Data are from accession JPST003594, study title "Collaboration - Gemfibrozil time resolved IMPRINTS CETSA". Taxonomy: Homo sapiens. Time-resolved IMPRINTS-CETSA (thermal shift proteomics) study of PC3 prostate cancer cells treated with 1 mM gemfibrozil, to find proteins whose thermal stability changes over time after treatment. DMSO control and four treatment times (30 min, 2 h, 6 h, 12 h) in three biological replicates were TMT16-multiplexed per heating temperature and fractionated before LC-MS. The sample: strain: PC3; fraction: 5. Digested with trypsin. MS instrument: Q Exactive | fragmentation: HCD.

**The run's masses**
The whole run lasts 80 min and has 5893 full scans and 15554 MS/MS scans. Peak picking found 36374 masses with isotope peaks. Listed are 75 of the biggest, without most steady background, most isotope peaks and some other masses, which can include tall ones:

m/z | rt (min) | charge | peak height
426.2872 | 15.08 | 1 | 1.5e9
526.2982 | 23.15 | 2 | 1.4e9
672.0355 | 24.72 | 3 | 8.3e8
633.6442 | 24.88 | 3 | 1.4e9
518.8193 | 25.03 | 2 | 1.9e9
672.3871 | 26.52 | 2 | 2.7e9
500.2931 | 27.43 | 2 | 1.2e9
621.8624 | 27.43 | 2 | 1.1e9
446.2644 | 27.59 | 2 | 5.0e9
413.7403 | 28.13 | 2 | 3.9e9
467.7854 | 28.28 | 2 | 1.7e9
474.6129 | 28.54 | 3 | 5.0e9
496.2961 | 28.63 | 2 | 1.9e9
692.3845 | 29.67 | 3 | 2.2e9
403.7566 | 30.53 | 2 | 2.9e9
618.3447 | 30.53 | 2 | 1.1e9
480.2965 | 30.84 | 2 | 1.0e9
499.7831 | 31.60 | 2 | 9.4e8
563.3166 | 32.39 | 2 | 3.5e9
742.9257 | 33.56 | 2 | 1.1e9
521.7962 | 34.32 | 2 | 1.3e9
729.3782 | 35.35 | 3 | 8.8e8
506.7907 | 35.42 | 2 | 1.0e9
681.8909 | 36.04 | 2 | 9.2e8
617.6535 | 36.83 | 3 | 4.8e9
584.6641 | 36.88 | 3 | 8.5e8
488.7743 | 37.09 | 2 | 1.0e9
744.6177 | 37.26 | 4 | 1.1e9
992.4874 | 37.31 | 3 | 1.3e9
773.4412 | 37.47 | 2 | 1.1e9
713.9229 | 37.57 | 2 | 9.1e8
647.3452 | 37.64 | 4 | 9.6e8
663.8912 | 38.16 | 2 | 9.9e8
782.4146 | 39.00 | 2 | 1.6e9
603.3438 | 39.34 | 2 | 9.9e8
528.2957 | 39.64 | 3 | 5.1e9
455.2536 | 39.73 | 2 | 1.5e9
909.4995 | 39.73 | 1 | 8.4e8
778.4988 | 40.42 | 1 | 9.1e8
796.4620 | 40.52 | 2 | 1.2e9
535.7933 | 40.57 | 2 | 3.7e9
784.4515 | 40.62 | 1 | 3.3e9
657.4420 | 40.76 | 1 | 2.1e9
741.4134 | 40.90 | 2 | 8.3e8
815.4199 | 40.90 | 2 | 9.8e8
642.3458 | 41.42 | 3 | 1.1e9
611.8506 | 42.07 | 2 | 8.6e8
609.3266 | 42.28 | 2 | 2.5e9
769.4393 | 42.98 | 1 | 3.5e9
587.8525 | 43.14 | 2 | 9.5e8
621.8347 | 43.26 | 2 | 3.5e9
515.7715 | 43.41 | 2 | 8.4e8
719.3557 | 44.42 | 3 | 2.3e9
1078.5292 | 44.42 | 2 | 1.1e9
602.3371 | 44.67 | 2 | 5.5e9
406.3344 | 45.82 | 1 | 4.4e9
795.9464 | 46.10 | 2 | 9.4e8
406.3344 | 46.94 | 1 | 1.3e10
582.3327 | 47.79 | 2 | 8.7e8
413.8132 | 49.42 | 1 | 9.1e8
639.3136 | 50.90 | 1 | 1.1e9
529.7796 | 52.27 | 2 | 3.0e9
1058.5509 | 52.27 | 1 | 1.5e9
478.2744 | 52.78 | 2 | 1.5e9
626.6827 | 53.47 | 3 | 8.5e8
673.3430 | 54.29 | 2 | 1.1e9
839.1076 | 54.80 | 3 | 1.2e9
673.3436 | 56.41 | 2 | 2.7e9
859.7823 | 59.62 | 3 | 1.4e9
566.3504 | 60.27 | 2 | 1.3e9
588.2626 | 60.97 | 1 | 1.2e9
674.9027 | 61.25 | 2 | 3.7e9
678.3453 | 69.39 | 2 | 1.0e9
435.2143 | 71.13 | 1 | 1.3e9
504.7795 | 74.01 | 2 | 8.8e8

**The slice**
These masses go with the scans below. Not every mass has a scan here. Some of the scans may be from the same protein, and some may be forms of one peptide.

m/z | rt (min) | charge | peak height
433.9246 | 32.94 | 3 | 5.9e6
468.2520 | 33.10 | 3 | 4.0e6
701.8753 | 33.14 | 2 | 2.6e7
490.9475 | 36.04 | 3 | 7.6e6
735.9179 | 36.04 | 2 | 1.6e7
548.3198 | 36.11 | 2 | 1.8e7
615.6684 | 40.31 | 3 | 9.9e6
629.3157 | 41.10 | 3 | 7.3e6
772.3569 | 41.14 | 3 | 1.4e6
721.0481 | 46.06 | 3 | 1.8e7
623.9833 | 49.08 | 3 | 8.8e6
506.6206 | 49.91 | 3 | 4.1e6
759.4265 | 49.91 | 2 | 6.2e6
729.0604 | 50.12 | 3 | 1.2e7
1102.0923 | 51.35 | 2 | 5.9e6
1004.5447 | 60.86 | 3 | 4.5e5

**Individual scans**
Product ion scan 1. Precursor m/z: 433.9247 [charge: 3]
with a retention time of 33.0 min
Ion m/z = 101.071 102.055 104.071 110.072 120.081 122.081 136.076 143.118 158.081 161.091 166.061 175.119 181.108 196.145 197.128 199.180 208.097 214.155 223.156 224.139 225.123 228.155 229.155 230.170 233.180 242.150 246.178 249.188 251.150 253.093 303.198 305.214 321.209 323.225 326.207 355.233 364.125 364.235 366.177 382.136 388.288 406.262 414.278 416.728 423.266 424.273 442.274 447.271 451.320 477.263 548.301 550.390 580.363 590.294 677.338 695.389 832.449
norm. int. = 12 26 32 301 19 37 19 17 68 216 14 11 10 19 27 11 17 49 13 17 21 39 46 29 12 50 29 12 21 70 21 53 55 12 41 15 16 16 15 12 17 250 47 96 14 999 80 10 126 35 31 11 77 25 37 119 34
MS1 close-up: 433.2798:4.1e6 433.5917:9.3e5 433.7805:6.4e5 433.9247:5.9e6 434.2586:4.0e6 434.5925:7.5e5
Peptide: IQLIHDEK(+304.21), 0.99
Protein: Protein AHNAK2 (AHNAK2, Q8IVF2)
Identified fragments:
| m/z | ion |
|---|---|
| 101.071 | Q immonium |
| 102.055 | E immonium |
| 110.072 | H immonium |
| 214.155 | a2 |
| 224.139 | b2-H2O |
| 225.123 | b2-NH3 |
| 242.150 | b2 |
| 305.214 | cleaved tag |
| 355.233 | b3 |
| 364.125 | int. HDE-H2O |
| 364.235 | int. LIH |
| 366.177 | int. IHD |
| 382.136 | int. HDE |
| 416.728 | y4^2 |
| 451.320 | y1 |
| 580.363 | y2 |
| 695.389 | y3 |
| 832.449 | y4 |

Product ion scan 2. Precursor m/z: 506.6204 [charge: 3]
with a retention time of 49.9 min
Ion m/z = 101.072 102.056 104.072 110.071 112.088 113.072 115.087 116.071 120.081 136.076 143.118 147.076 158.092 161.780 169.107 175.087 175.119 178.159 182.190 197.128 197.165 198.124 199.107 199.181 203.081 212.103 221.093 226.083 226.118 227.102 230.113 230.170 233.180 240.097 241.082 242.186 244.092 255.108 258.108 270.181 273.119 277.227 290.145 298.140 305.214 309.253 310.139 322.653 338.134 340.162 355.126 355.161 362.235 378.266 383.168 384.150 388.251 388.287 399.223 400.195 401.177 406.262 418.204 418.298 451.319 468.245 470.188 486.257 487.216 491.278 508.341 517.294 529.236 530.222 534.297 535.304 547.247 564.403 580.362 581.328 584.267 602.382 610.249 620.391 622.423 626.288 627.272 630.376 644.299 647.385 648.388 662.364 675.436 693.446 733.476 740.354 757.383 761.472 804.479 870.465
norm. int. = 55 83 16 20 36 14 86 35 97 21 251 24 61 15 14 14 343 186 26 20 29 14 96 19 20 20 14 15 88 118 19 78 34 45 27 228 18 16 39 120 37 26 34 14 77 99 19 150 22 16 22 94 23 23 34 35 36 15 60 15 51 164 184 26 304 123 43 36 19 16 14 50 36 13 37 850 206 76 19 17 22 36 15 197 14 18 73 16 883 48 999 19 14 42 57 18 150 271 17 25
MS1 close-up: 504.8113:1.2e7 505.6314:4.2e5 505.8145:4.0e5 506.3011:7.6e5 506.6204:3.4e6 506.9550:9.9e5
Peptide: (+304.21)-TELILPEQDR, 0.99
Protein: Protein AHNAK2 (AHNAK2, Q8IVF2)
Identified fragments:
| m/z | ion |
|---|---|
| 101.072 | Q immonium |
| 102.056 | E immonium |
| 112.088 | R-NH3 immonium |
| 158.092 | y1-NH3 |
| 175.119 | y1 |
| 199.107 | int. PE-CO |
| 227.102 | int. PE |
| 230.113 | int. EQ-CO |
| 240.097 | int. EQ-H2O |
| 244.092 | int. QD |
| 258.108 | int. EQ |
| 273.119 | y2-NH3 |
| 290.145 | y2 |
| 305.214 | cleaved tag |
| 322.653 | y5^2 |
| 355.161 | int. PEQ |
| 378.266 | a1 |
| 400.195 | y3-H2O |
| 401.177 | y3-NH3 |
| 406.262 | b1 |
| 418.204 | y3 |
| 468.245 | int. LPEQ |
| 470.188 | int. PEQD |
| 517.294 | b2-H2O |
| 529.236 | y4-H2O |
| 530.222 | y4-NH3 |
| 535.304 | b2 |
| 547.247 | y4 |
| 620.391 | a3 |
| 626.288 | y5-H2O |
| 627.272 | y5-NH3 |
| 630.376 | b3-H2O |
| 644.299 | y5 |
| 648.388 | b3 |
| 733.476 | a4 |
| 740.354 | y6-NH3 |
| 757.383 | y6 |
| 761.472 | b4 |
| 870.465 | y7 |

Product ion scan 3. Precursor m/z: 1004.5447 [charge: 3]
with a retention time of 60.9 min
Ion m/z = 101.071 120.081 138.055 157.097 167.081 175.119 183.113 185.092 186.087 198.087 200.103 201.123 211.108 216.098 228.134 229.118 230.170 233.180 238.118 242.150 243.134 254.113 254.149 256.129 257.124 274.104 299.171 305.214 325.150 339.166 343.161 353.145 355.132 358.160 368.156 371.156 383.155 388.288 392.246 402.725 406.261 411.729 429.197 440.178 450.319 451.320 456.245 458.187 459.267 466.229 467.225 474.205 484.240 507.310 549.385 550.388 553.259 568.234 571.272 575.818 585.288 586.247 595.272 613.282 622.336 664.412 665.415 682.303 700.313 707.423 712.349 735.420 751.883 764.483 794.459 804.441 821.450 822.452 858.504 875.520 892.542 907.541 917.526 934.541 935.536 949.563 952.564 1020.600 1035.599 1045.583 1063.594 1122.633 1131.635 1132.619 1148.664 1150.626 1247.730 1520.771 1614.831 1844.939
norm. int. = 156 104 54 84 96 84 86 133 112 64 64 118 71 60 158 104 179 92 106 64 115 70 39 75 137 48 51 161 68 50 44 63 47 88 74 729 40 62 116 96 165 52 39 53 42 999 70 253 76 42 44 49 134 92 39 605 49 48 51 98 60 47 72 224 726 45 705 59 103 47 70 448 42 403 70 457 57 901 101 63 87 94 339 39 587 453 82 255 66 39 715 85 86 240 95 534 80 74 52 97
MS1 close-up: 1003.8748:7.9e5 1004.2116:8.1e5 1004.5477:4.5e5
Peptide: (+304.21)-TTDLSIQSPSADLEVQAGQVDVK(+304.21) isolated at M+2, 0.99
Protein: Protein AHNAK2 (AHNAK2, Q8IVF2)
Identified fragments:
| m/z | ion |
|---|---|
| 101.071 | Q immonium |
| 157.097 | int. SP-CO |
| 167.081 | int. SP-H2O |
| 183.113 | int. LS-H2O |
| 185.092 | int. SP |
| 186.087 | int. GQ |
| 198.087 | int. QS-H2O |
| 200.103 | int. QA |
| 201.123 | int. LS |
| 216.098 | int. QS |
| 228.134 | int. VQ |
| 229.118 | int. DL |
| 238.118 | int. PSA-H2O |
| 242.150 | int. IQ |
| 243.134 | int. LE |
| 256.129 | int. PSA |
| 257.124 | int. QAG |
| 274.104 | int. SAD |
| 299.171 | int. VQA |
| 305.214 | cleaved tag |
| 343.161 | int. QVD |
| 358.160 | int. DLE |
| 371.156 | int. PSAD |
| 406.261 | b1 |
| 429.197 | int. ADLE |
| 451.320 | y1 |
| 484.240 | int. PSADL |
| 507.310 | b2 |
| 550.388 | y2 |
| 613.282 | int. PSADLE |
| 622.336 | b3 |
| 665.415 | y3 |
| 707.423 | a4 |
| 735.420 | b4 |
| 764.483 | y4 |
| 794.459 | a5 |
| 804.441 | b5-H2O |
| 822.452 | b5 |
| 875.520 | y5-NH3 |
| 892.542 | y5 |
| 907.541 | a6 |
| 917.526 | b6-H2O |
| 935.536 | b6 |
| 949.563 | y6 |
| 1020.600 | y7 |
| 1035.599 | a7 |
| 1045.583 | b7-H2O |
| 1063.594 | b7 |
| 1122.633 | a8 |
| 1131.635 | y8-NH3 |
| 1132.619 | b8-H2O |
| 1148.664 | y8 |
| 1150.626 | b8 |
| 1247.730 | y9 |
| 1520.771 | b12 |
| 1844.939 | b15-NH3 |

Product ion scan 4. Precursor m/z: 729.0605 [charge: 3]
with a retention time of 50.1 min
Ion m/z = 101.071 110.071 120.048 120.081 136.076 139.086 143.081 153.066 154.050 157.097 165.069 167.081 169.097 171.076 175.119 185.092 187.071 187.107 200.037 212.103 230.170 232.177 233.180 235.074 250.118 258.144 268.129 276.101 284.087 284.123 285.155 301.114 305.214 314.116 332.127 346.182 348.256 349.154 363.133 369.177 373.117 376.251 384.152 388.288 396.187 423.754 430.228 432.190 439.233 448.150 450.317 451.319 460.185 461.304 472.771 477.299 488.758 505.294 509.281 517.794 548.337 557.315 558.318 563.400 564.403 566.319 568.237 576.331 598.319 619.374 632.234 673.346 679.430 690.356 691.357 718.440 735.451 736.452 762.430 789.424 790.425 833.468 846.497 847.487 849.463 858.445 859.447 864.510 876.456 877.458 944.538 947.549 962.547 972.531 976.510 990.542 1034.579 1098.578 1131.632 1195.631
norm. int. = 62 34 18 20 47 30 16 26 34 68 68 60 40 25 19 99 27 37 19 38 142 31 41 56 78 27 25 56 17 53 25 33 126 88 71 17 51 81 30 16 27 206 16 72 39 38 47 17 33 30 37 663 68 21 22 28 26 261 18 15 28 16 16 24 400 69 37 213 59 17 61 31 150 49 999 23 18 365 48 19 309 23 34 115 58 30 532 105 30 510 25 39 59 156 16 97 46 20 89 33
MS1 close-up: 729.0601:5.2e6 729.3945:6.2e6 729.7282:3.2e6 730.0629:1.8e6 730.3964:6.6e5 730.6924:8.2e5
Peptide: (+304.21)-AEADVSLPSM(+15.99)QGDLK(+304.21), 0.99
Protein: Protein AHNAK2 (AHNAK2, Q8IVF2)
Identified fragments:
| m/z | ion |
|---|---|
| 101.071 | Q immonium |
| 157.097 | int. PS-CO |
| 167.081 | int. PS-H2O |
| 169.097 | int. VS-H2O |
| 185.092 | int. PS |
| 187.071 | int. AD |
| 187.107 | int. VS |
| 235.074 | int. SM(+15.99) |
| 276.101 | int. M(+15.99)Q |
| 301.114 | int. QGD |
| 305.214 | cleaved tag |
| 314.116 | int. PSM(+15.99)-H2O |
| 332.127 | int. PSM(+15.99) |
| 348.256 | a1 |
| 363.133 | int. SM(+15.99)Q |
| 376.251 | b1 |
| 423.754 | y5-H2O^2 |
| 448.150 | int. M(+15.99)QGD |
| 451.319 | y1 |
| 460.185 | int. PSM(+15.99)Q |
| 477.299 | a2 |
| 505.294 | b2 |
| 548.337 | a3 |
| 558.318 | b3-H2O |
| 564.403 | y2 |
| 566.319 | y8-CH4SO^2 |
| 576.331 | b3 |
| 598.319 | y8^2 |
| 632.234 | int. PSM(+15.99)QGD |
| 673.346 | b4-H2O |
| 679.430 | y3 |
| 691.357 | b4 |
| 718.440 | y4-H2O |
| 736.452 | y4 |
| 762.430 | a5 |
| 790.425 | b5 |
| 846.497 | y5-H2O |
| 847.487 | y5-NH3 |
| 849.463 | a6 |
| 859.447 | b6-H2O |
| 864.510 | y5 |
| 877.458 | b6 |
| 947.549 | y6-CH4SO |
| 962.547 | a7 |
| 972.531 | b7-H2O |
| 990.542 | b7 |
| 1034.579 | y7-CH4SO |
| 1098.578 | y7 |
| 1131.632 | y8-CH4SO |
| 1195.631 | y8 |

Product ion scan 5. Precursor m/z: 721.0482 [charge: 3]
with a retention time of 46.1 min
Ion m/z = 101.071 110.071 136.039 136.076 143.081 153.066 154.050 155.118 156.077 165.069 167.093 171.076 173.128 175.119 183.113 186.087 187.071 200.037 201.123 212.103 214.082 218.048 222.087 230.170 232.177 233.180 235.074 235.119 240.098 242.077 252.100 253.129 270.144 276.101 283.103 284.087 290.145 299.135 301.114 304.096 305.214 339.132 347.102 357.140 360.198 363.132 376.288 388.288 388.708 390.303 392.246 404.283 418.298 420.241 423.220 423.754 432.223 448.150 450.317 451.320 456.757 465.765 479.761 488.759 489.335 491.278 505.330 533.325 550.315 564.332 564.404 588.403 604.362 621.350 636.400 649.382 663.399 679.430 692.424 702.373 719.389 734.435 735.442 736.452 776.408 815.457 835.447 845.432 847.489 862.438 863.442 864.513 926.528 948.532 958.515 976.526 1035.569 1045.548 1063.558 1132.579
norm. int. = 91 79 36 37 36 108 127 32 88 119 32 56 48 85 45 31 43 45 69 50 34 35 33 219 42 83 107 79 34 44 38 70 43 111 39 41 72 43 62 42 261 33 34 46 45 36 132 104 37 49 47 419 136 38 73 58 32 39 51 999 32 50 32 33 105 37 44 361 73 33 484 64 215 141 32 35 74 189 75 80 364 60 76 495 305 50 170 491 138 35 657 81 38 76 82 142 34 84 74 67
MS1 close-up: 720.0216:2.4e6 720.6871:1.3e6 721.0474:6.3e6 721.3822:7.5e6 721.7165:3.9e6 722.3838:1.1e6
Peptide: (+304.21)-VEADGSLSSM(+15.99)QGDLK(+304.21), 0.99
Protein: Protein AHNAK2 (AHNAK2, Q8IVF2)
Identified fragments:
| m/z | ion |
|---|---|
| 101.071 | Q immonium |
| 173.128 | int. SL-CO |
| 183.113 | int. SL-H2O |
| 186.087 | int. QG |
| 187.071 | int. AD |
| 201.123 | int. SL |
| 235.074 | int. SM(+15.99) |
| 276.101 | int. M(+15.99)Q |
| 301.114 | int. QGD |
| 305.214 | cleaved tag |
| 363.132 | int. SM(+15.99)Q |
| 376.288 | a1 |
| 404.283 | b1 |
| 423.754 | y5-H2O^2 |
| 448.150 | int. M(+15.99)QGD |
| 451.320 | y1 |
| 505.330 | a2 |
| 533.325 | b2 |
| 564.404 | y2 |
| 604.362 | b3 |
| 679.430 | y3 |
| 719.389 | b4 |
| 736.452 | y4 |
| 776.408 | b5 |
| 835.447 | a6 |
| 845.432 | b6-H2O |
| 847.489 | y5-NH3 |
| 863.442 | b6 |
| 864.513 | y5 |
| 948.532 | a7 |
| 958.515 | b7-H2O |
| 976.526 | b7 |
| 1035.569 | a8 |
| 1045.548 | b8-H2O |
| 1063.558 | b8 |
| 1132.579 | b9-H2O |

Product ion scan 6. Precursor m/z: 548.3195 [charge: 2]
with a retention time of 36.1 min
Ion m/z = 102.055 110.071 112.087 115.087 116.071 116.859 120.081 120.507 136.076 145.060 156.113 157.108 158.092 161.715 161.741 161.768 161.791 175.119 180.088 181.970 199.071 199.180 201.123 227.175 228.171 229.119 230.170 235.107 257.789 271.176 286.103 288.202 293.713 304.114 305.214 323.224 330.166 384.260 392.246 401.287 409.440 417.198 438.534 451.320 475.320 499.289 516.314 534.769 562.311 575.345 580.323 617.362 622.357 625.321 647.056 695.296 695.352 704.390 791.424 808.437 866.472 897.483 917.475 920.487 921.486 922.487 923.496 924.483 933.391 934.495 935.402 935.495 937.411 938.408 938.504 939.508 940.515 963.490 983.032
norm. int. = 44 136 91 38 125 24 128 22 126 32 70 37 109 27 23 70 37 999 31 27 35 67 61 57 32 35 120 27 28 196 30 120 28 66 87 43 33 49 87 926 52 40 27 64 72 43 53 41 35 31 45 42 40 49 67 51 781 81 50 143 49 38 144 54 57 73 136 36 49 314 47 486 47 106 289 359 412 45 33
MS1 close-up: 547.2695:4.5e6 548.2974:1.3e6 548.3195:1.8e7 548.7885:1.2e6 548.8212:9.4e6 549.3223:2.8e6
Peptide: (+304.21)-SSTDILR, 0.99
Protein: Protein AHNAK2 (AHNAK2, Q8IVF2)
Identified fragments:
| m/z | ion |
|---|---|
| 112.087 | R-NH3 immonium |
| 157.108 | y1-H2O |
| 158.092 | y1-NH3 |
| 175.119 | y1 |
| 199.180 | int. IL-CO |
| 201.123 | int. DI-CO |
| 227.175 | int. IL |
| 229.119 | int. DI |
| 271.176 | y2-NH3 |
| 286.103 | int. STD-H2O |
| 288.202 | y2 |
| 304.114 | int. STD |
| 305.214 | cleaved tag |
| 330.166 | int. TDI |
| 384.260 | y3-NH3 |
| 392.246 | b1 |
| 401.287 | y3 |
| 417.198 | int. STDI |
| 499.289 | y4-NH3 |
| 516.314 | y4 |
| 562.311 | b3-H2O |
| 580.323 | b3 |
| 617.362 | y5 |
| 695.352 | b4 |
| 704.390 | y6 |
| 808.437 | b5 |

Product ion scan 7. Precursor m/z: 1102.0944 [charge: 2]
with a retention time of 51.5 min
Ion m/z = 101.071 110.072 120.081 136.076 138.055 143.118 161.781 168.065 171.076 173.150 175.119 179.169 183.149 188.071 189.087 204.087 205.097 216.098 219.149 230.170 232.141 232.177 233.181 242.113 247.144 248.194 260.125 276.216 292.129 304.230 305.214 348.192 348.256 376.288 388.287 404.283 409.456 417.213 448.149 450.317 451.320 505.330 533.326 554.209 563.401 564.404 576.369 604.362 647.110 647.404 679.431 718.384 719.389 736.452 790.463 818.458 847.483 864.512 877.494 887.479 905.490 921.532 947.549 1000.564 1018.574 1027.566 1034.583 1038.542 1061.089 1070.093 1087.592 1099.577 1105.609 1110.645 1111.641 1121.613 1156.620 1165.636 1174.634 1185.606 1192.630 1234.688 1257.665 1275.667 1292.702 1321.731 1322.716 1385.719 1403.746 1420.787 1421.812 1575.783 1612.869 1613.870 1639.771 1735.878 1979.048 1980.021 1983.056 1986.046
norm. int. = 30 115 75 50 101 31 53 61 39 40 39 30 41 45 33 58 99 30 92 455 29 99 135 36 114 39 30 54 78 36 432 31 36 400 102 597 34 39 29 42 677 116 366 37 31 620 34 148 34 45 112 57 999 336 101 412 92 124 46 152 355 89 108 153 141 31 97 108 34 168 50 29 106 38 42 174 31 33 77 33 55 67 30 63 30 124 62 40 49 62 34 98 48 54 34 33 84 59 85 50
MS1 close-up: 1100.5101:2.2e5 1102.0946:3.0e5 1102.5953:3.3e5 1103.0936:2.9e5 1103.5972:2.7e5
Peptide: (+304.21)-VEADVSLSSM(+15.99)QGDLK(+304.21), 0.99
Protein: Protein AHNAK2 (AHNAK2, Q8IVF2)
Identified fragments:
| m/z | ion |
|---|---|
| 101.071 | Q immonium |
| 305.214 | cleaved tag |
| 376.288 | a1 |
| 404.283 | b1 |
| 448.149 | int. M(+15.99)QGD |
| 451.320 | y1 |
| 505.330 | a2 |
| 533.326 | b2 |
| 564.404 | y2 |
| 576.369 | a3 |
| 604.362 | b3 |
| 679.431 | y3 |
| 719.389 | b4 |
| 736.452 | y4 |
| 790.463 | a5 |
| 818.458 | b5 |
| 847.483 | y5-NH3 |
| 864.512 | y5 |
| 877.494 | a6 |
| 887.479 | b6-H2O |
| 905.490 | b6 |
| 947.549 | y6-CH4SO |
| 1000.564 | b7-H2O |
| 1018.574 | b7 |
| 1034.583 | y7-CH4SO |
| 1070.093 | prec-CH4SO^2 |
| 1087.592 | b8-H2O |
| 1105.609 | b8 |
| 1121.613 | y8-CH4SO |
| 1174.634 | b9-H2O |
| 1185.606 | y8 |
| 1192.630 | b9 |
| 1234.688 | y9-CH4SO |
| 1275.667 | b10-CH4SO |
| 1321.731 | y10-CH4SO |
| 1385.719 | y10 |
| 1420.787 | y11-CH4SO |
| 1575.783 | b13-CH4SO |
| 1639.771 | b13 |

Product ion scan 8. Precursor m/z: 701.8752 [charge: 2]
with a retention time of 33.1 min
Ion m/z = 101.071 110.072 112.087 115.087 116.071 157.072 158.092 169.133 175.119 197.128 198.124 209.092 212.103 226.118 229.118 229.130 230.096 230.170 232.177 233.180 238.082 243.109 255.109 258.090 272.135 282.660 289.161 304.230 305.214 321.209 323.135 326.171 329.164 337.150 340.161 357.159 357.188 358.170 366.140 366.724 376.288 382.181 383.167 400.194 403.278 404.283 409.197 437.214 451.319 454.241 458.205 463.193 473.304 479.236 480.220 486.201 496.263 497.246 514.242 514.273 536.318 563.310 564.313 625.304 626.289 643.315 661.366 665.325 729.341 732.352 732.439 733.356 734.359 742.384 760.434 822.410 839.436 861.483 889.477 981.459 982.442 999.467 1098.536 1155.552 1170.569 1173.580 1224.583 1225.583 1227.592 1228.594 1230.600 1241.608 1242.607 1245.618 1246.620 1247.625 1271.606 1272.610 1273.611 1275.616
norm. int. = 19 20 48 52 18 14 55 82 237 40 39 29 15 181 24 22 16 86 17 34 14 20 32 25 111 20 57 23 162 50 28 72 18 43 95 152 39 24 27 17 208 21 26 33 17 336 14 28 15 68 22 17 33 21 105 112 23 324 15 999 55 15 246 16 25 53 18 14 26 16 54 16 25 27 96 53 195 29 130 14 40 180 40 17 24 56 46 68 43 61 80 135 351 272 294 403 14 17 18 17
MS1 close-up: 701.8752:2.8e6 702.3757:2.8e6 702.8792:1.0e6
Peptide: (+304.21)-VC(+57.02)PVEPQNR, 0.99
Protein: Phosphoserine aminotransferase (PSAT1, Q9Y617)
Identified fragments:
| m/z | ion |
|---|---|
| 101.071 | Q immonium |
| 112.087 | R-NH3 immonium |
| 158.092 | y1-NH3 |
| 169.133 | int. PV-CO |
| 175.119 | y1 |
| 197.128 | int. PV |
| 198.124 | int. PQ-CO |
| 226.118 | int. PQ |
| 229.118 | int. VE |
| 230.096 | int. C(+57.02)P-CO |
| 243.109 | int. QN |
| 258.090 | int. C(+57.02)P |
| 272.135 | y2-NH3 |
| 289.161 | y2 |
| 305.214 | cleaved tag |
| 326.171 | int. PVE |
| 340.161 | int. PQN |
| 357.159 | int. C(+57.02)PV |
| 376.288 | a1 |
| 400.194 | y3-NH3 |
| 404.283 | b1 |
| 486.201 | int. C(+57.02)PVE |
| 496.263 | y4-H2O |
| 497.246 | y4-NH3 |
| 514.273 | y4 |
| 536.318 | a2 |
| 564.313 | b2 |
| 625.304 | y5-H2O |
| 626.289 | y5-NH3 |
| 643.315 | y5 |
| 661.366 | b3 |
| 665.325 | int. PVEPQN |
| 732.439 | a4 |
| 742.384 | y6 |
| 760.434 | b4 |
| 822.410 | y7-NH3 |
| 839.436 | y7 |
| 861.483 | a5 |
| 889.477 | b5 |
| 981.459 | y8-H2O |
| 982.442 | y8-NH3 |
| 999.467 | y8 |

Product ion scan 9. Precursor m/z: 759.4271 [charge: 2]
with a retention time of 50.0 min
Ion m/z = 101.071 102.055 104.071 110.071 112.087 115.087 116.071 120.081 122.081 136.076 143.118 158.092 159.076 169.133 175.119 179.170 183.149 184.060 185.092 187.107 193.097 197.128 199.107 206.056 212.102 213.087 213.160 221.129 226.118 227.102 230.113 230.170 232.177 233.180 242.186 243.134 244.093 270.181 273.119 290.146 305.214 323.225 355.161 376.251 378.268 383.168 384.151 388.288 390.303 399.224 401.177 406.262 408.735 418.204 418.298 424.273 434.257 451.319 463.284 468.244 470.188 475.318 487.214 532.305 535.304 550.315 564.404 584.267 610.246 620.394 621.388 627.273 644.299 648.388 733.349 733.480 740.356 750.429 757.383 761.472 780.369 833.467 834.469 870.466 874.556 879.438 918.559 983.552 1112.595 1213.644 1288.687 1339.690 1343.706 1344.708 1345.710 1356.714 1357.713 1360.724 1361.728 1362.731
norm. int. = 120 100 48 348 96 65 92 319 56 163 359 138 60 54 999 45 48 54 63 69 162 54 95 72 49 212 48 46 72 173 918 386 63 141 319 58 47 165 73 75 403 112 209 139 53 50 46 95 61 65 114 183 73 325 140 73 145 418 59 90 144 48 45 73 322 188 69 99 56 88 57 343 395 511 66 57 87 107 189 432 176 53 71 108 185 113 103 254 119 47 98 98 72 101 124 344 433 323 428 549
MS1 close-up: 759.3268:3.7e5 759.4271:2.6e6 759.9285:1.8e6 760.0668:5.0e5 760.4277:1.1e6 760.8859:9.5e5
Same neutral mass as scan 2, in a different charge state and at about the same time. The peaks in common include scan 2's b3, b4, y1, y2, y3, y5, y6 and y7.
Peptide: (+304.21)-TELILPEQDR, 0.99
Protein: Protein AHNAK2 (AHNAK2, Q8IVF2)
Identified fragments:
| m/z | ion |
|---|---|
| 101.071 | Q immonium |
| 102.055 | E immonium |
| 112.087 | R-NH3 immonium |
| 158.092 | y1-NH3 |
| 175.119 | y1 |
| 273.119 | y2-NH3 |
| 290.146 | y2 |
| 305.214 | cleaved tag |
| 355.161 | int. PEQ |
| 378.268 | a1 |
| 401.177 | y3-NH3 |
| 406.262 | b1 |
| 418.204 | y3 |
| 468.244 | int. LPEQ |
| 470.188 | int. PEQD |
| 535.304 | b2 |
| 620.394 | a3 |
| 627.273 | y5-NH3 |
| 644.299 | y5 |
| 648.388 | b3 |
| 733.480 | a4 |
| 740.356 | y6-NH3 |
| 750.429 | prec-H2O^2 |
| 757.383 | y6 |
| 761.472 | b4 |
| 870.466 | y7 |
| 874.556 | b5 |
| 983.552 | y8 |
| 1112.595 | y9 |

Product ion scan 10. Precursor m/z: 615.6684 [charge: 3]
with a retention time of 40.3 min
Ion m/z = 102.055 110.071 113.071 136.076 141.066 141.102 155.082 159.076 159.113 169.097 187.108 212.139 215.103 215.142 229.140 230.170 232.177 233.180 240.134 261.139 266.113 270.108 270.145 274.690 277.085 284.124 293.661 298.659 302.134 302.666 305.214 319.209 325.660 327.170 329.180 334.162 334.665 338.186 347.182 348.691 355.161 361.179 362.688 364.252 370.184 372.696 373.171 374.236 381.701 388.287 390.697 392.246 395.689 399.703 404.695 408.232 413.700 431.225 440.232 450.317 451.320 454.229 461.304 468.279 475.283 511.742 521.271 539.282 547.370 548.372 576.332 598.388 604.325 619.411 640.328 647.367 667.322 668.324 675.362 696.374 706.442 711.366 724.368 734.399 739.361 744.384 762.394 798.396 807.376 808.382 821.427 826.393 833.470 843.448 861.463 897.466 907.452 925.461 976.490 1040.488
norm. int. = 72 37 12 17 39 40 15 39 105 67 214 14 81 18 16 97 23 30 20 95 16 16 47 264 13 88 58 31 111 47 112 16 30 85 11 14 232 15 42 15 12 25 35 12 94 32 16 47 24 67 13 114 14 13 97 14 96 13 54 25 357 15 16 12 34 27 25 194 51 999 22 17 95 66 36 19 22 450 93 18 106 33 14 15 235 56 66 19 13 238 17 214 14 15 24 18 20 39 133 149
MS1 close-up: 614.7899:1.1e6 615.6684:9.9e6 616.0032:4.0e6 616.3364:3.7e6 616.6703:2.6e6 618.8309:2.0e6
Peptide: (+304.21)-SM(+15.99)EASVDVSAPK(+304.21), 0.99
Protein: Protein AHNAK2 (AHNAK2, Q8IVF2)
Identified fragments:
| m/z | ion |
|---|---|
| 102.055 | E immonium |
| 141.066 | int. AS-H2O |
| 141.102 | int. AP-CO |
| 159.076 | int. AS |
| 159.113 | int. SV-CO |
| 169.097 | int. AP |
| 187.108 | int. SV |
| 215.103 | int. VD |
| 274.690 | y2^2 |
| 277.085 | int. M(+15.99)E |
| 284.124 | int. SVD-H2O |
| 302.134 | int. SVD |
| 305.214 | cleaved tag |
| 364.252 | a1 |
| 373.171 | int. ASVD |
| 392.246 | b1 |
| 451.320 | y1 |
| 475.283 | b2-CH4SO |
| 521.271 | b2-H2O |
| 539.282 | b2 |
| 548.372 | y2 |
| 604.325 | b3-CH4SO |
| 619.411 | y3 |
| 640.328 | a3 |
| 668.324 | b3 |
| 675.362 | b4-CH4SO |
| 706.442 | y4 |
| 711.366 | a4 |
| 739.361 | b4 |
| 762.394 | b5-CH4SO |
| 798.396 | a5 |
| 808.382 | b5-H2O |
| 826.393 | b5 |
| 861.463 | b6-CH4SO |
| 897.466 | a6 |
| 907.452 | b6-H2O |
| 925.461 | b6 |
| 976.490 | b7-CH4SO |
| 1040.488 | b7 |

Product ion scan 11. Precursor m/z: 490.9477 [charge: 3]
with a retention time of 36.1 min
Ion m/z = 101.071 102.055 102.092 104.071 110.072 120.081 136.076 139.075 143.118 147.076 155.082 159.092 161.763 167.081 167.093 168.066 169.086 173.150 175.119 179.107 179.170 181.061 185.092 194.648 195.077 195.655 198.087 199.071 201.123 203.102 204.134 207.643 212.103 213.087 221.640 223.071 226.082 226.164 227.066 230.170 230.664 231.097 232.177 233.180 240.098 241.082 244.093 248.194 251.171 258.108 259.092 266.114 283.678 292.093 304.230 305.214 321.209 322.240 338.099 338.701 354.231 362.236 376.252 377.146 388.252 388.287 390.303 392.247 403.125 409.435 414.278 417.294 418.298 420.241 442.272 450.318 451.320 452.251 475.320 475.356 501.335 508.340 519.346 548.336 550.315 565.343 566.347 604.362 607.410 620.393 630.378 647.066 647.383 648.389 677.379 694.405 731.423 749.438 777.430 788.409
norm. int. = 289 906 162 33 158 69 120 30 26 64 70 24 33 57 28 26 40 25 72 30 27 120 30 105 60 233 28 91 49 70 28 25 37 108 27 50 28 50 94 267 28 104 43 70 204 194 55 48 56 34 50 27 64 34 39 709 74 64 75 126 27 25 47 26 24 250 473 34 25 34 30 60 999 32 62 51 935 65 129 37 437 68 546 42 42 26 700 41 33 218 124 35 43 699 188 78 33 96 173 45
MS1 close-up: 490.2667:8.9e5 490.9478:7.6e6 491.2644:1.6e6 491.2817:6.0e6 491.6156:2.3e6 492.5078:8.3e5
Peptide: (+304.21)-ITEEQDK(+304.21), 0.90
Protein: Protein AHNAK2 (AHNAK2, Q8IVF2)
Identified fragments:
| m/z | ion |
|---|---|
| 101.071 | Q immonium |
| 102.055 | E immonium |
| 203.102 | int. TE-CO |
| 213.087 | int. TE-H2O |
| 226.164 | y1^2 |
| 231.097 | int. TE |
| 240.098 | int. EQ-H2O |
| 241.082 | int. EE-H2O |
| 244.093 | int. QD |
| 258.108 | int. EQ |
| 259.092 | int. EE |
| 283.678 | y2^2 |
| 305.214 | cleaved tag |
| 338.701 | y3-H2O^2 |
| 390.303 | a1 |
| 418.298 | b1 |
| 451.320 | y1 |
| 501.335 | b2-H2O |
| 519.346 | b2 |
| 548.336 | y2-H2O |
| 566.347 | y2 |
| 620.393 | a3 |
| 630.378 | b3-H2O |
| 648.389 | b3 |
| 677.379 | y3-NH3 |
| 694.405 | y3 |
| 749.438 | a4 |
| 777.430 | b4 |

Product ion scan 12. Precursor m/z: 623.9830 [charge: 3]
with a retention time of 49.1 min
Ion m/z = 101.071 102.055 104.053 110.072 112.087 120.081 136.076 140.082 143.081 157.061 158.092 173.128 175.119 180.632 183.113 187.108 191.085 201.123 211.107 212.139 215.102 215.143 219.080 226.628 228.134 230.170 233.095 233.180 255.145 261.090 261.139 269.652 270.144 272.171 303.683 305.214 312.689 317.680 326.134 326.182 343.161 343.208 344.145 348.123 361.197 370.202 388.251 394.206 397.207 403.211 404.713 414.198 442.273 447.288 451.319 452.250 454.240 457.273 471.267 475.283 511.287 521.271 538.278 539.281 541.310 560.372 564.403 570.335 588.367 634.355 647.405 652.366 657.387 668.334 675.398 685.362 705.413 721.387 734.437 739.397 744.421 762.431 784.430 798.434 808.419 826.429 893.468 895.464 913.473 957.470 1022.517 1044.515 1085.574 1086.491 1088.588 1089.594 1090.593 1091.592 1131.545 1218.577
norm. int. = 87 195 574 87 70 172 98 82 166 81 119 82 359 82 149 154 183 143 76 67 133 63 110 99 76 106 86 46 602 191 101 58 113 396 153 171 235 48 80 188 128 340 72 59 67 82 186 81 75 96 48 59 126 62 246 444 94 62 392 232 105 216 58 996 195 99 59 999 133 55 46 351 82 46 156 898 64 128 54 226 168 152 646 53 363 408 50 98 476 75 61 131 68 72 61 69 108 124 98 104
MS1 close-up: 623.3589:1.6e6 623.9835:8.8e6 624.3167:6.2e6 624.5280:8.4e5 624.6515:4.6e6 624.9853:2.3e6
Peptide: (+304.21)-M(+15.99)SLSSMEVDVQAPR, 0.99
Protein: Protein AHNAK2 (AHNAK2, Q8IVF2)
Identified fragments:
| m/z | ion |
|---|---|
| 101.071 | Q immonium |
| 102.055 | E immonium |
| 104.053 | M immonium |
| 112.087 | R-NH3 immonium |
| 158.092 | y1-NH3 |
| 173.128 | int. SL-CO |
| 175.119 | y1 |
| 183.113 | int. SL-H2O |
| 187.108 | int. VD-CO |
| 191.085 | int. SM-CO |
| 201.123 | int. SL |
| 215.102 | int. VD |
| 219.080 | int. SM |
| 228.134 | int. VQ |
| 233.095 | int. ME-CO |
| 255.145 | y2-NH3 |
| 261.090 | int. ME |
| 272.171 | y2 |
| 305.214 | cleaved tag |
| 326.134 | int. EVD-H2O |
| 326.182 | y3-NH3 |
| 343.161 | int. DVQ |
| 343.208 | y3 |
| 344.145 | int. EVD |
| 348.123 | int. SME |
| 414.198 | int. DVQA |
| 452.250 | b1 |
| 454.240 | y4-NH3 |
| 471.267 | y4 |
| 475.283 | b2-CH4SO |
| 511.287 | a2 |
| 521.271 | b2-H2O |
| 539.281 | b2 |
| 570.335 | y5 |
| 588.367 | b3-CH4SO |
| 634.355 | b3-H2O |
| 652.366 | b3 |
| 668.334 | y6-NH3 |
| 675.398 | b4-CH4SO |
| 685.362 | y6 |
| 721.387 | b4-H2O |
| 739.397 | b4 |
| 762.431 | b5-CH4SO |
| 784.430 | y7 |
| 798.434 | a5 |
| 808.419 | b5-H2O |
| 826.429 | b5 |
| 893.468 | b6-CH4SO |
| 895.464 | y8-H2O |
| 913.473 | y8 |
| 957.470 | b6 |
| 1022.517 | b7-CH4SO |
| 1044.515 | y9 |
| 1131.545 | y10 |
| 1218.577 | y11 |

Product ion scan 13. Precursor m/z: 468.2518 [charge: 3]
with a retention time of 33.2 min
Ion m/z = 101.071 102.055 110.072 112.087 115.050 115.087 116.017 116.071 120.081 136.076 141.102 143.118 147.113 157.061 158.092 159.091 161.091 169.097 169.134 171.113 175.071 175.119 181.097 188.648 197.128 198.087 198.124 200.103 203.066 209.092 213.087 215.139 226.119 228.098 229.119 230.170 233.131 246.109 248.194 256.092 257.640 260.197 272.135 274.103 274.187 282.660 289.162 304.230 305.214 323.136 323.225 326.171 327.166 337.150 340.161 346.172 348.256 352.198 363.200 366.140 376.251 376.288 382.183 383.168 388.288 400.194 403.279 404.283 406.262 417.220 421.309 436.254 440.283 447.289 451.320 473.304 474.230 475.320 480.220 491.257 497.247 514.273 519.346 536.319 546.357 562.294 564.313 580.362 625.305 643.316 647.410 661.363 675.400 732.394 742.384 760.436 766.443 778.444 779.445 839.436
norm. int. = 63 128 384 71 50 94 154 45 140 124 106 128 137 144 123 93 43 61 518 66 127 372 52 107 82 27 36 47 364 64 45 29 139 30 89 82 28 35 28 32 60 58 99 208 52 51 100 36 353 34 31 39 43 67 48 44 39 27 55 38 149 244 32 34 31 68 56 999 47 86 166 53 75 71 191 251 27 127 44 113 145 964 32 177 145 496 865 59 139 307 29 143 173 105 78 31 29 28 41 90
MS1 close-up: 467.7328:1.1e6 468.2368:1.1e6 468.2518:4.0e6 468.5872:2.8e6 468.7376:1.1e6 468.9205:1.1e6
Same neutral mass as scan 8, at another charge and at about the same time. Recurring here: scan 8's b3, b4, y1, y2, y4, y5, y6 and y7.
Peptide: (+304.21)-VC(+57.02)PVEPQNR, 0.99
Protein: Phosphoserine aminotransferase (PSAT1, Q9Y617)
Identified fragments:
| m/z | ion |
|---|---|
| 101.071 | Q immonium |
| 102.055 | E immonium |
| 112.087 | R-NH3 immonium |
| 158.092 | y1-NH3 |
| 175.119 | y1 |
| 257.640 | y4^2 |
| 272.135 | y2-NH3 |
| 289.162 | y2 |
| 305.214 | cleaved tag |
| 326.171 | int. PVE |
| 340.161 | int. PQN |
| 376.288 | a1 |
| 400.194 | y3-NH3 |
| 404.283 | b1 |
| 417.220 | y3 |
| 497.247 | y4-NH3 |
| 514.273 | y4 |
| 536.319 | a2 |
| 564.313 | b2 |
| 625.305 | y5-H2O |
| 643.316 | y5 |
| 661.363 | b3 |
| 742.384 | y6 |
| 760.436 | b4 |
| 839.436 | y7 |

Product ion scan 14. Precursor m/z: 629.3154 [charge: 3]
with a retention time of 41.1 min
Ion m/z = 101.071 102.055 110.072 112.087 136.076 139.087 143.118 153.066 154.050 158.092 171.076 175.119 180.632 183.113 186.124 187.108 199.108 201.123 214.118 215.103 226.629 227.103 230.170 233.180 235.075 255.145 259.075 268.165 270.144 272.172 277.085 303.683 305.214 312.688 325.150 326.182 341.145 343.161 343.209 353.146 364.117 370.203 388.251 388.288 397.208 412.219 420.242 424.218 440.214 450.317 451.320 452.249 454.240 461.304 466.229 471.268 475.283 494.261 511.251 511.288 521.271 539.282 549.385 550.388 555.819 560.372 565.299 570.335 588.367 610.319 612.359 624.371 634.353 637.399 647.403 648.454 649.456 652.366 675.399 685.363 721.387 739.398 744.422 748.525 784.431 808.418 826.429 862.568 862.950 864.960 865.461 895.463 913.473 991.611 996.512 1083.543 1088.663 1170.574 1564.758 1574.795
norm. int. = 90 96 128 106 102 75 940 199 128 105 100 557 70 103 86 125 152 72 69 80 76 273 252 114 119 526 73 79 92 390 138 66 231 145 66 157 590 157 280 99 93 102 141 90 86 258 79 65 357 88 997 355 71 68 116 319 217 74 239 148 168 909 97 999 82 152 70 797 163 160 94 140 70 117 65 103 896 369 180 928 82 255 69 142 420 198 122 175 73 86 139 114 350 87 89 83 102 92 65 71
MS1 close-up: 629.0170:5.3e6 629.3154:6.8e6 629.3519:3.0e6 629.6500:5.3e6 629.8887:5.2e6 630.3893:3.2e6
Relative to scan 12, the neutral mass is about 16.00 Da heavier. The peaks in common include that scan's y1, y2, y3, y4, y5, y6, y7 and y8.
Peptide: (+304.21)-M(+15.99)SLSSM(+15.99)EVDVQAPR, 0.99
Protein: Protein AHNAK2 (AHNAK2, Q8IVF2)
Identified fragments:
| m/z | ion |
|---|---|
| 101.071 | Q immonium |
| 102.055 | E immonium |
| 112.087 | R-NH3 immonium |
| 158.092 | y1-NH3 |
| 175.119 | y1 |
| 255.145 | y2-NH3 |
| 272.172 | y2 |
| 305.214 | cleaved tag |
| 326.182 | y3-NH3 |
| 343.161 | int. DVQ |
| 343.209 | y3 |
| 364.117 | int. SM(+15.99)E |
| 452.249 | b1 |
| 454.240 | y4-NH3 |
| 471.268 | y4 |
| 475.283 | b2-CH4SO |
| 511.288 | a2 |
| 521.271 | b2-H2O |
| 539.282 | b2 |
| 570.335 | y5 |
| 588.367 | b3-CH4SO |
| 624.371 | a3 |
| 634.353 | b3-H2O |
| 652.366 | b3 |
| 675.399 | b4-CH4SO |
| 685.363 | y6 |
| 721.387 | b4-H2O |
| 739.398 | b4 |
| 784.431 | y7 |
| 808.418 | b5-H2O |
| 826.429 | b5 |
| 895.463 | y8-H2O |
| 913.473 | y8 |
| 996.512 | y9-CH4SO |
| 1083.543 | y10-CH4SO |
| 1170.574 | y11-CH4SO |

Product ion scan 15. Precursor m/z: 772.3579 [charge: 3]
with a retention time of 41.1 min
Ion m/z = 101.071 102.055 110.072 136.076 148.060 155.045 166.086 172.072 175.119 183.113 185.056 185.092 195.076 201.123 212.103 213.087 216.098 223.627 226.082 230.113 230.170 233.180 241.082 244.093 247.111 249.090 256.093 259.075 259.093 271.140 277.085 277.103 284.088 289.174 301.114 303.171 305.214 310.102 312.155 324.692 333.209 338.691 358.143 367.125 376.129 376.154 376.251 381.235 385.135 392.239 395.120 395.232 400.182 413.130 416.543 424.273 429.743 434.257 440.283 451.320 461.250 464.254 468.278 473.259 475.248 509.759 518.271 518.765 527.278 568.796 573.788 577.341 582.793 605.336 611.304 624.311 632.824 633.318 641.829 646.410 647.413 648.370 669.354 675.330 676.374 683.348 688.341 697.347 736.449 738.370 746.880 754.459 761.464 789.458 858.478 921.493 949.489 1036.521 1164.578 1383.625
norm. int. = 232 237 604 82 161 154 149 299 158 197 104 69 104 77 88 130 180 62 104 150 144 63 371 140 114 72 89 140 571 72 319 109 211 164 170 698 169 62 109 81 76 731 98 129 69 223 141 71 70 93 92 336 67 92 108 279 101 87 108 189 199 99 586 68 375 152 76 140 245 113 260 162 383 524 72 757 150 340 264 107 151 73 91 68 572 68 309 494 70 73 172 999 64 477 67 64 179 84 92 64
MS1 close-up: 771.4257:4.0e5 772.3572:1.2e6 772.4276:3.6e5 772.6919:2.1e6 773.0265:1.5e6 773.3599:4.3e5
Peptide: (+304.21)-YHALC(+57.02)SQTQVM(+15.99)EVGNEE, 0.99
Protein: Lysophosphatidic acid phosphatase type 6 (ACP6, Q9NPH0)
Identified fragments:
| m/z | ion |
|---|---|
| 101.071 | Q immonium |
| 102.055 | E immonium |
| 110.072 | H immonium |
| 136.076 | Y immonium |
| 148.060 | y1 |
| 172.072 | int. GN |
| 212.103 | int. QT-H2O |
| 216.098 | int. SQ |
| 226.082 | int. NE-H2O |
| 230.113 | int. QT |
| 244.093 | int. NE |
| 247.111 | int. VM(+15.99) |
| 249.090 | int. M(+15.99)E-CO |
| 259.075 | int. M(+15.99)E-H2O |
| 259.093 | y2-H2O |
| 271.140 | int. VGN |
| 277.085 | int. M(+15.99)E |
| 277.103 | y2 |
| 301.114 | int. GNE |
| 303.171 | b2^2 |
| 305.214 | cleaved tag |
| 338.691 | b3^2 |
| 358.143 | int. VM(+15.99)E-H2O |
| 376.129 | int. C(+57.02)SQ |
| 376.154 | int. VM(+15.99)E |
| 395.232 | b4^2 |
| 400.182 | int. EVGN |
| 440.283 | a1 |
| 468.278 | b1 |
| 475.248 | b5^2 |
| 509.759 | b6-H2O^2 |
| 518.765 | b6^2 |
| 573.788 | b7-H2O^2 |
| 577.341 | a2 |
| 582.793 | b7^2 |
| 605.336 | b2 |
| 624.311 | b8-H2O^2 |
| 633.318 | b8^2 |
| 676.374 | b3 |
| 688.341 | b9-H2O^2 |
| 697.347 | b9^2 |
| 738.370 | b10-NH3^2 |
| 746.880 | b10^2 |
| 761.464 | a4 |
| 789.458 | b4 |
| 921.493 | a5 |
| 949.489 | b5 |
| 1036.521 | b6 |
| 1164.578 | b7 |

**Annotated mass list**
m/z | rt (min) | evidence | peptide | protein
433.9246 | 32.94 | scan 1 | IQLIHDEK(+304.21) | AHNAK2
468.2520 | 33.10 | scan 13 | (+304.21)-VC(+57.02)PVEPQNR | PSAT1
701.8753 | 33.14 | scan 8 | (+304.21)-VC(+57.02)PVEPQNR | PSAT1
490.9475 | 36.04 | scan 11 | (+304.21)-ITEEQDK(+304.21) | AHNAK2
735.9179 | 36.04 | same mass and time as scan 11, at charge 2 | (+304.21)-ITEEQDK(+304.21) | AHNAK2
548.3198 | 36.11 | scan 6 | (+304.21)-SSTDILR | AHNAK2
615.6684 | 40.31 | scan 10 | (+304.21)-SM(+15.99)EASVDVSAPK(+304.21) | AHNAK2
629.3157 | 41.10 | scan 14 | (+304.21)-M(+15.99)SLSSM(+15.99)EVDVQAPR | AHNAK2
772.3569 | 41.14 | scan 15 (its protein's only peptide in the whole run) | (+304.21)-YHALC(+57.02)SQTQVM(+15.99)EVGNEE | ACP6 (rests on one peptide)
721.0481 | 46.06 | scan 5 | (+304.21)-VEADGSLSSM(+15.99)QGDLK(+304.21) | AHNAK2
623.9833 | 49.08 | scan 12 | (+304.21)-M(+15.99)SLSSMEVDVQAPR | AHNAK2
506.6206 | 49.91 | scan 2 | (+304.21)-TELILPEQDR | AHNAK2
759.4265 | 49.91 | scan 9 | (+304.21)-TELILPEQDR | AHNAK2
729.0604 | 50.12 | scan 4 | (+304.21)-AEADVSLPSM(+15.99)QGDLK(+304.21) | AHNAK2
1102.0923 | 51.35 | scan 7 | (+304.21)-VEADVSLSSM(+15.99)QGDLK(+304.21) | AHNAK2
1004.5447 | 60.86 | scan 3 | (+304.21)-TTDLSIQSPSADLEVQAGQVDVK(+304.21) isolated at M+2 | AHNAK2

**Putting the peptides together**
- Scans 1, 2, 3, 4, 5, 6, 7, 9, 10, 11, 12 and 14: 10 peptides of Protein AHNAK2 (AHNAK2, Q8IVF2). These scans cover residues 565-571, 648-655, 693-704, 794-807, 863-877, 2513-2527, 3338-3352, 4178-4200, 5264-5270 and 5770-5779 of its 5795 residues.